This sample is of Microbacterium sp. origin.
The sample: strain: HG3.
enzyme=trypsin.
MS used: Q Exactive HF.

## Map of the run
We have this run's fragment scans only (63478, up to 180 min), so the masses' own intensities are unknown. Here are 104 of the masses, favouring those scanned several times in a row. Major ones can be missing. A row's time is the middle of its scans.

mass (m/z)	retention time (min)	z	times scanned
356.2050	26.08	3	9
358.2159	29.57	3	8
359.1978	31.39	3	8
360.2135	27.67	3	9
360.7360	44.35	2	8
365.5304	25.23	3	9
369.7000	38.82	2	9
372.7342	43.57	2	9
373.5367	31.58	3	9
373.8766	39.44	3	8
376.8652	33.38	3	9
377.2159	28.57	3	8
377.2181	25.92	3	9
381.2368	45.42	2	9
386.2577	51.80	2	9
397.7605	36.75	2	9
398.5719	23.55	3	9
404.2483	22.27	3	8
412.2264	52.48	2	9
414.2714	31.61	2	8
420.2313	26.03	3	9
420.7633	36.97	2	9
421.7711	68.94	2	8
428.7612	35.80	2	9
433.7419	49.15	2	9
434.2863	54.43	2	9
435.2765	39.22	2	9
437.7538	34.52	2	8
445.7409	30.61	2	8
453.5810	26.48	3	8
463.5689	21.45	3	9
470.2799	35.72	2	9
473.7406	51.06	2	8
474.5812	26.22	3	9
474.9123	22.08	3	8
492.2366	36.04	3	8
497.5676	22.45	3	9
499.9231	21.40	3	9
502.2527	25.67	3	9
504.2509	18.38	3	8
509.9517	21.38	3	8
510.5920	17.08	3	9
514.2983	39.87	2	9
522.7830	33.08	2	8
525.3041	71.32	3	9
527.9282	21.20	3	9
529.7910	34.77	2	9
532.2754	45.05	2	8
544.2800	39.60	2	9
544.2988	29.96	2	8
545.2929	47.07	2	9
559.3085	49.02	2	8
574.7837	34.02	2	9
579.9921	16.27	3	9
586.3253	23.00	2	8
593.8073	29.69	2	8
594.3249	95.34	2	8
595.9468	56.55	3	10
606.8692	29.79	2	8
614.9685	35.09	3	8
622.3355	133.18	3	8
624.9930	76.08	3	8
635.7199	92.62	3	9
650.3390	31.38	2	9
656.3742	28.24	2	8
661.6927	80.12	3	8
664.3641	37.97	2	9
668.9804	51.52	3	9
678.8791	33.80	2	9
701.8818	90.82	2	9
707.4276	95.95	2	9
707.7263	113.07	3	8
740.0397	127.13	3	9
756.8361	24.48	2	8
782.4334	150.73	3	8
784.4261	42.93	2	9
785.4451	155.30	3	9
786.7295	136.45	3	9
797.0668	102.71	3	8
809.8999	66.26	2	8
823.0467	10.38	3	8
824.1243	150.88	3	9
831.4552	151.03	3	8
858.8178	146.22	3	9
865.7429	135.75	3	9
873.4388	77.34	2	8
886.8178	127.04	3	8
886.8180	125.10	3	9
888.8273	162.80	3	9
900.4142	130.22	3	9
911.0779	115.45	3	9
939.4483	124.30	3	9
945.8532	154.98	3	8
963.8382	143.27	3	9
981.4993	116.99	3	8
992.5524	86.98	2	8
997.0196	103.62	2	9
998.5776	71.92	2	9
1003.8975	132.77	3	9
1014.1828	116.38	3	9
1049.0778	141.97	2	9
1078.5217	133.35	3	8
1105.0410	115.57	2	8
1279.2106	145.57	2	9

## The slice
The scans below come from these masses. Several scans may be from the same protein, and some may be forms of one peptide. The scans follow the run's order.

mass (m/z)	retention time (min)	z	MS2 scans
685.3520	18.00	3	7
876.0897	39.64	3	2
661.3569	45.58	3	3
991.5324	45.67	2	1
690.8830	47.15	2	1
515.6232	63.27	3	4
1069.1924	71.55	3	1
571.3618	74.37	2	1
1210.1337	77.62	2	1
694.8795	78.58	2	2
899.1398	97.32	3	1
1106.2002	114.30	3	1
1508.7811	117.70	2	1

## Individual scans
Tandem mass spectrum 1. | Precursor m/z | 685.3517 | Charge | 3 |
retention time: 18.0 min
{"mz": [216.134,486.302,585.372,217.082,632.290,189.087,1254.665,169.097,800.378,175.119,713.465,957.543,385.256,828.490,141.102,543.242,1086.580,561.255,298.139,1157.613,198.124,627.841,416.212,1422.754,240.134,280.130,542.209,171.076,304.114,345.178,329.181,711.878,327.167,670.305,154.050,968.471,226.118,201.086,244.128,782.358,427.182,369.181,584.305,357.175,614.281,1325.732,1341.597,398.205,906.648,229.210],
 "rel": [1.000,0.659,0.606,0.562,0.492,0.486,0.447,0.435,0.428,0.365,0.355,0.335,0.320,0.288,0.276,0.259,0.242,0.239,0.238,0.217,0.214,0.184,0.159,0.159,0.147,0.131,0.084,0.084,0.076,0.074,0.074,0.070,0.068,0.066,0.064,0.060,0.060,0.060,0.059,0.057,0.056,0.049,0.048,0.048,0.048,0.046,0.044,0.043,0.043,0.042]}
Leading candidate: SESKEAPAPAEEDKVTPLR
How sure: 99%
Alternatives: -
Fragment matches: y(1) = 175.119; y(3) = 385.256; y(4) = 486.302; y(5) = 585.372; y(6) = 713.465; y(7) = 828.490; y(8) = 957.543; y(9) = 1086.580; y(10) = 1157.613; y(11) = 1254.665; y(11)^2 = 627.841; y(12) = 1325.732; y(13) = 1422.754; y(13)^2 = 711.878; b(2) = 217.082; b(3) = 304.114; b(5) = 561.255; b(6) = 632.290; b(8) = 800.378; b(10) = 968.471; b(13) = 1341.597; b(5)-18 = 543.242; b(6)-18 = 614.281; b(8)-18 = 782.358; a(2) = 189.087; int. AP-28 = 141.102; int. AP = 169.097; int. SK-18 = 198.124; int. EA = 201.086; int. SK = 216.134; int. APA = 240.134; int. DK = 244.128; int. EAP-18 = 280.130; int. EAP = 298.139; int. ESK-18 = 327.167; int. KEA = 329.181; int. ESK = 345.178; int. SKEA = 416.212; int. PAEE = 427.182; int. PAEED = 542.209; int. PAEEDK = 670.305

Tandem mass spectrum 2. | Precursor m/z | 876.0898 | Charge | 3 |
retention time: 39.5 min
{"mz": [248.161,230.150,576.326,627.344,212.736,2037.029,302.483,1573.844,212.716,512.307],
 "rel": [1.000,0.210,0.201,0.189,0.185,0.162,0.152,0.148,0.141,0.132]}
Leading candidate: IELRDERESSAYEVEEDGATVTK
How sure: 60%
Alternatives: -
Fragment matches: y(2) = 248.161; y(6) = 576.326; b(5) = 627.344; y(2)-18 = 230.150

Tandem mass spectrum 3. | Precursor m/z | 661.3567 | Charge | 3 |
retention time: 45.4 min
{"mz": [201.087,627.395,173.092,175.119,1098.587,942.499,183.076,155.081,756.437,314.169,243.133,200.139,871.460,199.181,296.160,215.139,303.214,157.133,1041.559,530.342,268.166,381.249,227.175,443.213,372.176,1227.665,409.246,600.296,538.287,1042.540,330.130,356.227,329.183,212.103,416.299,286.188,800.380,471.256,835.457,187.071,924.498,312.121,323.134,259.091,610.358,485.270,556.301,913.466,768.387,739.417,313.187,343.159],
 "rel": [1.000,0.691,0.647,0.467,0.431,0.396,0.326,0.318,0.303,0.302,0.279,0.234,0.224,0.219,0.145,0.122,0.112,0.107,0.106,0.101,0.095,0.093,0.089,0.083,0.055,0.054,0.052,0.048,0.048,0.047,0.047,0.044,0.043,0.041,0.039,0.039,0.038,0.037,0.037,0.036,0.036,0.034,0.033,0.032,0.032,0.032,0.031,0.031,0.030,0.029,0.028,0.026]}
Leading candidate: EALLEEAKGVADEPNIKR
How sure: 99%
Alternatives: -
Fragment matches: y(1) = 175.119; y(2) = 303.214; y(3) = 416.299; y(4) = 530.342; y(5) = 627.395; y(6) = 756.437; y(7) = 871.460; y(8) = 942.499; y(9) = 1041.559; y(10) = 1098.587; b(2) = 201.087; b(3) = 314.169; b(5) = 556.301; b(9)^2 = 471.256; y(2)-17 = 286.188; y(3)-17^2 = 200.139; y(5)-17 = 610.358; y(6)-17 = 739.417; y(8)-18 = 924.498; b(2)-18 = 183.076; b(3)-18 = 296.160; b(4)-18 = 409.246; b(5)-18 = 538.287; a(2) = 173.092; int. AD = 187.071; int. LL-28 = 199.181; int. PN = 212.103; int. LE-28 = 215.139; int. LL = 227.175; int. LE = 243.133; int. EE = 259.091; int. EEA-18 = 312.121; int. EAK = 329.183; int. EEA = 330.130; int. GVAD = 343.159; int. NIK = 356.227; int. LEE = 372.176; int. LEEA = 443.213

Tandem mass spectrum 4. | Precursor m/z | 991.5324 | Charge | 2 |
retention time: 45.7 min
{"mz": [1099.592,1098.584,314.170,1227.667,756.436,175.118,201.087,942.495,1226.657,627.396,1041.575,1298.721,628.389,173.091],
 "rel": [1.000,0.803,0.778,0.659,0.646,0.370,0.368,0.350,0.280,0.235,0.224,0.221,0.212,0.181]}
The same neutral mass as scan 3, in a different charge state and at about the same time. Shared peaks include that scan's b(2), b(3), y(1), y(5), y(6), y(8), y(9) and y(10).
Leading candidate: EALLEEAKGVADEPNIKR
How sure: 90%
Alternatives: -
Fragment matches: y(1) = 175.118; y(5) = 627.396; y(6) = 756.436; y(8) = 942.495; y(9) = 1041.575; y(10) = 1098.584; b(2) = 201.087; b(3) = 314.170; a(2) = 173.091; y(10) iso1 = 1099.592

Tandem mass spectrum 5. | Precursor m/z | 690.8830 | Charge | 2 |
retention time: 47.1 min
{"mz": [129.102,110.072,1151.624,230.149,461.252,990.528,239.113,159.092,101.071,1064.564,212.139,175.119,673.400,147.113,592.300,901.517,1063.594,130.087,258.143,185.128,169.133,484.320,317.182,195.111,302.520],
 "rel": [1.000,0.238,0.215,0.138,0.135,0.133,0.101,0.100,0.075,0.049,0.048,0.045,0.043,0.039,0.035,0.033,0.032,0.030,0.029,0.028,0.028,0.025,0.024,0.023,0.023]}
Leading candidate: TKSYEVLVWQK
How sure: 99%
Alternatives: -
Fragment matches: y(1) = 147.113; y(3) = 461.252; y(5) = 673.400; y(7) = 901.517; y(8) = 1064.564; y(9) = 1151.624; b(2) = 230.149; b(3) = 317.182; y(1)-18 = 129.102; y(1)-17 = 130.087; y(2)-17 = 258.143; b(2)-18 = 212.139; imm Q = 101.071; imm W = 159.092

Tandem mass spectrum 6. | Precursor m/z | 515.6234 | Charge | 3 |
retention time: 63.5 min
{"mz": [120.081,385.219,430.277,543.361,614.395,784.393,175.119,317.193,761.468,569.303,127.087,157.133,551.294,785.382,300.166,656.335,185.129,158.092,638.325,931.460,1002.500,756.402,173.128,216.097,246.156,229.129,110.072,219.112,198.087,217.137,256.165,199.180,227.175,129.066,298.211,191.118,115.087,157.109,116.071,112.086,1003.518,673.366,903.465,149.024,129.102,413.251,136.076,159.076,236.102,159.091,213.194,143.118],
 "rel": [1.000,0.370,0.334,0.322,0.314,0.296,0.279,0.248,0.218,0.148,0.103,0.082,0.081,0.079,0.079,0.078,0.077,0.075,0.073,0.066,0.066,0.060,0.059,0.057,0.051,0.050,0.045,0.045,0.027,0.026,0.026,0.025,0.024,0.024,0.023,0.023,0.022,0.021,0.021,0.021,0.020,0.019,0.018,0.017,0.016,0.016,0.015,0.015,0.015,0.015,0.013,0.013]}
Leading candidate: RLDPSSQFALIAAR
How sure: 99%
Alternatives: -
Protein: 3-oxoacyl-[acyl-carrier-protein] synthase 2 (PWF71_07505, A0AAJ6AT20, Microbacterium maritypicum)
Fragment matches: y(1) = 175.119; y(2) = 246.156; y(3) = 317.193; y(4) = 430.277; y(5) = 543.361; y(6) = 614.395; y(7) = 761.468; b(3) = 385.219; b(5) = 569.303; b(6) = 656.335; b(7) = 784.393; b(8) = 931.460; b(9) = 1002.500; y(1)-18 = 157.109; y(1)-17 = 158.092; y(2)-17 = 229.129; y(3)-17 = 300.166; y(4)-17 = 413.251; b(2)-17^2 = 127.087; b(5)-18 = 551.294; b(6)-18 = 638.325; a(7) = 756.402; a(8) = 903.465; int. AL-28 = 157.133; int. AL = 185.129; int. FA-28 = 191.118; int. SQ-18 = 198.087; int. LI-28 = 199.180; int. SQ = 216.097; int. FA = 219.112; int. LI = 227.175; int. IAA = 256.165; int. ALI = 298.211; imm R-17 = 112.086; imm F = 120.081

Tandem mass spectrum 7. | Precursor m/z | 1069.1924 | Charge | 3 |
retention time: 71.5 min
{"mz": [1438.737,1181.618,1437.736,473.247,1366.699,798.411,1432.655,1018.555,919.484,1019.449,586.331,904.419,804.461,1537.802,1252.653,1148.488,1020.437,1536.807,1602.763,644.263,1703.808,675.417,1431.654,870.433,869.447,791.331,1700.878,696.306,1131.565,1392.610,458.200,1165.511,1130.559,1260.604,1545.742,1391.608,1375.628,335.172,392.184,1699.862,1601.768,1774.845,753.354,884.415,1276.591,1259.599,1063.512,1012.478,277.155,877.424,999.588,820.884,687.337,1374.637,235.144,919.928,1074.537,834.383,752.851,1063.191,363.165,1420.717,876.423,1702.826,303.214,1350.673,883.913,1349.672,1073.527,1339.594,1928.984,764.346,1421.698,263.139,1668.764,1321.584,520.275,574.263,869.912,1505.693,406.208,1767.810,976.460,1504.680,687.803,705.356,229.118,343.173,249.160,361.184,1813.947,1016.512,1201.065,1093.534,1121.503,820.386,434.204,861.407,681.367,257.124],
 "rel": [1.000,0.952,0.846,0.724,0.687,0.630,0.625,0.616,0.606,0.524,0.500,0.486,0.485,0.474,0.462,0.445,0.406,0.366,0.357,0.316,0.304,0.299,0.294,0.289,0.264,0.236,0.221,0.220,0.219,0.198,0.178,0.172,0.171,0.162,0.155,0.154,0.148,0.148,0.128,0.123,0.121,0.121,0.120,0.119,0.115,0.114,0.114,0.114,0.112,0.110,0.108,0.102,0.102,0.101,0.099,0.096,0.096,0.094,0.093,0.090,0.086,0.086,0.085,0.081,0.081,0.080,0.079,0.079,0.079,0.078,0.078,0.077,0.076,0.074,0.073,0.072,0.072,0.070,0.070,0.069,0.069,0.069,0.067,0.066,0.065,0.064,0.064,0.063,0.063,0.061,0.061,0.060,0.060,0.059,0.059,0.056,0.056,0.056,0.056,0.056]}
Leading candidate: unknown
Seems to contain ions of: AAGYATGLGDEGGFAPDLPSNR (2+), giving b(4) = 363.165; b(5) = 434.204; y(4) = 473.247; y(5) = 586.331; b(8) = 705.356; y(7) = 798.411; y(8) = 869.447; y(9) = 1016.512; y(11) = 1130.559; y(12) = 1259.599; y(13) = 1374.637; y(14) = 1431.654

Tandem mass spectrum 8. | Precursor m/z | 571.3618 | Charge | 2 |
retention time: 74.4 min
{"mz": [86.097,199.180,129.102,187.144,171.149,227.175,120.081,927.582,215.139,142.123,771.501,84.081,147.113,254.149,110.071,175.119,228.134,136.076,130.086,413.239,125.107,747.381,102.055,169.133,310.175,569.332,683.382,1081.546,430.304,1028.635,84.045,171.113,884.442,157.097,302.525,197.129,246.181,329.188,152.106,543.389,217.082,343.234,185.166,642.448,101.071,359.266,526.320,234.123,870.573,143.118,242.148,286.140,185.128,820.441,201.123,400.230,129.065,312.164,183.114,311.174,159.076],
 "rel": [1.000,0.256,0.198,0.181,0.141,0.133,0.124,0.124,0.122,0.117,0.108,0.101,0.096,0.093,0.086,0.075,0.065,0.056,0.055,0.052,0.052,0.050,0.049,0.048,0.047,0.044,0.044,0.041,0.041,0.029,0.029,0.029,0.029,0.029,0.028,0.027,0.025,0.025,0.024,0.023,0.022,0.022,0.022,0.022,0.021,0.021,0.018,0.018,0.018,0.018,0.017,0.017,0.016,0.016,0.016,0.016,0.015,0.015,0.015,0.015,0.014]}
Leading candidate: LTGVEVIAIVK
How sure: 99%
Alternatives: -
Fragment matches: y(1) = 147.113; y(2) = 246.181; y(3) = 359.266; y(4) = 430.304; y(5) = 543.389; y(6) = 642.448; y(7) = 771.501; y(8) = 870.573; y(9) = 927.582; y(10) = 1028.635; b(2) = 215.139; y(1)-18 = 129.102; y(1)-17 = 130.086; b(2)-18 = 197.129; b(3)-18 = 254.149; a(2) = 187.144; int. GV = 157.097; int. TG = 159.076; int. IA = 185.128; int. GVE = 286.140; int. EVIA = 413.239; imm E-18 = 84.045; imm K-17 = 84.081; imm L/I = 86.097; imm E = 102.055

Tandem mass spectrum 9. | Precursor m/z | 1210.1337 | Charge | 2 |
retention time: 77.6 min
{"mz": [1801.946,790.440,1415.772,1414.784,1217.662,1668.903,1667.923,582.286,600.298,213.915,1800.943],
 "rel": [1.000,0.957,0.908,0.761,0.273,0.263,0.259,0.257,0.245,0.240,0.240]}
Leading candidate: LGTGSTTPTSTPTPVVMPAGVTFAK isolated at M+1
How sure: 60%
Alternatives: -
Fragment matches: y(8) = 790.440; y(14) = 1414.784; y(18) = 1800.943; b(7)-18 = 600.298; y(18) iso1 = 1801.946

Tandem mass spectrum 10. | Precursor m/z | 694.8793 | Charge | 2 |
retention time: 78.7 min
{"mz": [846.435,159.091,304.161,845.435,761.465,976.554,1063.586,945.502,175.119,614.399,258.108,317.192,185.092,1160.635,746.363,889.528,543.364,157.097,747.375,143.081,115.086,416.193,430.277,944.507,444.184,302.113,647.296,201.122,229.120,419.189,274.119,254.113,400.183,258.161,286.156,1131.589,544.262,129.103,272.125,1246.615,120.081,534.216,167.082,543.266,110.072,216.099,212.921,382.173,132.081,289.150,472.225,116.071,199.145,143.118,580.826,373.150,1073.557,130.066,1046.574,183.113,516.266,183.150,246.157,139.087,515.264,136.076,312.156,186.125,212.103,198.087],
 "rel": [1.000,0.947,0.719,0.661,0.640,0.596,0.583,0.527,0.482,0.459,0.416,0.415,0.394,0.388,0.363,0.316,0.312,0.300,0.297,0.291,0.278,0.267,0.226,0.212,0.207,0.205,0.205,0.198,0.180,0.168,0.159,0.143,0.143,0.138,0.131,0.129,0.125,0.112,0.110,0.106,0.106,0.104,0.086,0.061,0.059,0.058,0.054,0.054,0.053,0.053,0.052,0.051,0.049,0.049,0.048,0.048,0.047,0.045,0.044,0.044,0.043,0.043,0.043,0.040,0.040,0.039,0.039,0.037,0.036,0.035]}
Against scan 6, this peptide measures about 156.10 Da lighter. The peaks in common include scan 6's y(1), y(2), y(3), y(4), y(5), y(6) and y(7). Shifted by that mass: that scan's b(3) to 229.120 (b(2) here).
Leading candidate: LDPSSQFALIAAR
How sure: 99%
Alternatives: -
Protein: 3-oxoacyl-[acyl-carrier-protein] synthase 2 (PWF71_07505, A0AAJ6AT20, Microbacterium maritypicum)
Fragment matches: y(1) = 175.119; y(2) = 246.157; y(3) = 317.192; y(4) = 430.277; y(5) = 543.364; y(6) = 614.399; y(7) = 761.465; y(8) = 889.528; y(9) = 976.554; y(10) = 1063.586; y(11) = 1160.635; y(11)^2 = 580.826; b(2) = 229.120; y(10)-17 = 1046.574; a(2) = 201.122; int. PSS-18 = 254.113; int. PSS = 272.125; int. PSSQ = 400.183; imm F = 120.081
Likely interfering peptide: AADWVVVIDDER (2+), giving b(2) = 143.081; b(3) = 258.108; y(2) = 304.161; y(3) = 419.189; b(4) = 444.184; y(4) = 534.216; y(5) = 647.296; y(6) = 746.363; y(7) = 845.435; y(8) = 944.507

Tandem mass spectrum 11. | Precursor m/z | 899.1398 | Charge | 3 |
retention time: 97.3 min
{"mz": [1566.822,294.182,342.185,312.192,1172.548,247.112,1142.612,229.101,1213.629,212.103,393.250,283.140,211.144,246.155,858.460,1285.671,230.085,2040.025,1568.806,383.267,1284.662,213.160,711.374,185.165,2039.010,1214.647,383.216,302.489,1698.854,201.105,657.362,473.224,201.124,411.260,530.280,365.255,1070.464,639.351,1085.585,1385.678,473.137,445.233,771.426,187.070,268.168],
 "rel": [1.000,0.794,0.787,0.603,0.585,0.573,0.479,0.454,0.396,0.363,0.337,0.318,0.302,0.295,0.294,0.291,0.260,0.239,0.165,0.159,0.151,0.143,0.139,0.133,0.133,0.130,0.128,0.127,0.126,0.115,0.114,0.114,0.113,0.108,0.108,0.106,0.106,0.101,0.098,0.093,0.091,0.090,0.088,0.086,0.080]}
Leading candidate: VM[+15.9949]PLTVPMLMPNAAAGNLSLQFHAR
How sure: 90%
Alternatives: -
Protein: 3-oxoacyl-[acyl-carrier-protein] synthase 2 (PWF71_07505, A0AAJ6AT20, Microbacterium maritypicum)
Fragment matches: y(2) = 246.155; y(3) = 383.216; y(4) = 530.280; y(6) = 771.426; y(7) = 858.460; y(9) = 1085.585; y(10) = 1142.612; y(11) = 1213.629; y(12) = 1284.662; y(15) = 1566.822; y(19) = 2039.010; b(2) = 247.112; b(6) = 657.362; b(2)-18 = 229.101; b(4)-64 = 393.250; b(6)-18 = 639.351; int. PNA = 283.140; int. PLT-18 = 294.182; int. PLT = 312.192; int. PML = 342.185; int. PLTV = 411.260; int. PMLM = 473.224; y(19) iso1 = 2040.025

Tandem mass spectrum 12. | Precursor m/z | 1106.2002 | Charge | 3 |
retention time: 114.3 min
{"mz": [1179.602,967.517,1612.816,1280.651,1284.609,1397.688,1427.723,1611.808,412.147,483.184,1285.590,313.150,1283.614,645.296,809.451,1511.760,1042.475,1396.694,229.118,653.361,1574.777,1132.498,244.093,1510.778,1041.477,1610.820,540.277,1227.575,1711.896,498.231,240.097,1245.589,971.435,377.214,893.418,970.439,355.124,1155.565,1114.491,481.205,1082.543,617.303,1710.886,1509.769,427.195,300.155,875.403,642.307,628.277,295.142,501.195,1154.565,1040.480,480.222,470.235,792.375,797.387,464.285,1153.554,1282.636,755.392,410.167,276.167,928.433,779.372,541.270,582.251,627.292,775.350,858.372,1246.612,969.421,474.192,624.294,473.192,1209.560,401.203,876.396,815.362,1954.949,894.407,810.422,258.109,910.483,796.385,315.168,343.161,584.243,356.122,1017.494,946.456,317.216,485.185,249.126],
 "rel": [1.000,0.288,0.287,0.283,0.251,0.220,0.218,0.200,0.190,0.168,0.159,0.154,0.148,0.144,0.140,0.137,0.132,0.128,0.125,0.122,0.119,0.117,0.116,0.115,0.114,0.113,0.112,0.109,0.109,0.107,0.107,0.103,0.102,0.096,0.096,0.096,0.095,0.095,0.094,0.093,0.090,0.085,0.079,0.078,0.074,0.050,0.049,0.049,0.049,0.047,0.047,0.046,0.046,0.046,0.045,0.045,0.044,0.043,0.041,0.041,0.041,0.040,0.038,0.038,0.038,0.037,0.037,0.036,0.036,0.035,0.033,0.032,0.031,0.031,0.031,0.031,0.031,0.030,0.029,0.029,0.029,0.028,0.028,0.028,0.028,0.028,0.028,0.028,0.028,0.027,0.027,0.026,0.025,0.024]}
Leading candidate: DLATGTTLDDEIPNTGGAFFTPDGTGVLYTTR
How sure: 99%
Alternatives: -
Fragment matches: y(2) = 276.167; y(3) = 377.214; y(4) = 540.277; y(5) = 653.361; y(7) = 809.451; y(9) = 967.517; y(10) = 1082.543; y(11) = 1179.602; y(12) = 1280.651; y(13) = 1427.723; y(14) = 1574.777; b(2) = 229.118; b(3) = 300.155; b(4) = 401.203; b(11) = 1132.498; b(12) = 1245.589; y(14)-17^2 = 779.372; b(7)-18 = 642.307; b(8)-18 = 755.392; b(11)-18 = 1114.491; b(12)-18 = 1227.575; int. PNT-18 = 295.142; int. PNT = 313.150; int. GTGV = 315.168; int. PNTGG = 427.195; int. PNTGGA = 498.231
Likely interfering peptide: EQDGAVTLIELAC[+57.0215]ETDFVAK (2+), giving b(2) = 258.109; y(3) = 317.216; y(4) = 464.285; b(5) = 501.195; y(10) = 1153.554

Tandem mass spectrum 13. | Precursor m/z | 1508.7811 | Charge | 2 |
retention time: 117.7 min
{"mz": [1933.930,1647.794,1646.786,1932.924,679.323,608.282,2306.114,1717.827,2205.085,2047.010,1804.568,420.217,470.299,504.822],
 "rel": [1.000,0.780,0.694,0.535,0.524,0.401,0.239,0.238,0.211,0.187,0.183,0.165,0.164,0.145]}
Leading candidate: IVVTGIGATSAIGGTAPENWTN[+0.9840]LLAGMSGTR
How sure: 45%
Alternatives: IVVTGIGATSAIGGTAPEN[+0.9840]WTNLLAGMSGTR 30%
Protein: 3-oxoacyl-[acyl-carrier-protein] synthase 2 (PWF71_07505, A0AAJ6AT20, Microbacterium maritypicum), if the peptide is right
Fragment matches (first sequence): y(4) = 420.217; y(6) = 608.282; y(7) = 679.323; y(15) = 1647.794; y(19) = 1933.930; y(20) = 2047.010; y(22) = 2205.085; y(23) = 2306.114; b(5) = 470.299

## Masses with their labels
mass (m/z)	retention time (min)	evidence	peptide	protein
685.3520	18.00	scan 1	SESKEAPAPAEEDKVTPLR	-
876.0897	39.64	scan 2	IELRDERESSAYEVEEDGATVTK (uncertain)	-
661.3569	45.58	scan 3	EALLEEAKGVADEPNIKR	-
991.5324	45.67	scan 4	EALLEEAKGVADEPNIKR	-
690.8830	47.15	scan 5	TKSYEVLVWQK	-
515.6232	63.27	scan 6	RLDPSSQFALIAAR	3-oxoacyl-[acyl-carrier-protein] synthase 2 (A0AAJ6AT20)
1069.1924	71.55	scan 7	unknown	-
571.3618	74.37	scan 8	LTGVEVIAIVK	-
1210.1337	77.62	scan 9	LGTGSTTPTSTPTPVVMPAGVTFAK isolated at M+1 (uncertain)	-
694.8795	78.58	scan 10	LDPSSQFALIAAR	3-oxoacyl-[acyl-carrier-protein] synthase 2 (A0AAJ6AT20)
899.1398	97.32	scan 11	VM[+15.9949]PLTVPMLMPNAAAGNLSLQFHAR	3-oxoacyl-[acyl-carrier-protein] synthase 2 (A0AAJ6AT20)
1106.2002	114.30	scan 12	DLATGTTLDDEIPNTGGAFFTPDGTGVLYTTR	-
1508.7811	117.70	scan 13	IVVTGIGATSAIGGTAPENWTN[+0.9840]LLAGMSGTR (only a guess)	3-oxoacyl-[acyl-carrier-protein] synthase 2 (A0AAJ6AT20), if the peptide is right

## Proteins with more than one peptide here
- Scans 6, 10 and 11: 3 peptides of 3-oxoacyl-[acyl-carrier-protein] synthase 2 (PWF71_07505, A0AAJ6AT20, Microbacterium maritypicum). These scans cover residues 70-83 and 128-152 of its 412 residues. Scan 13 may belong here too.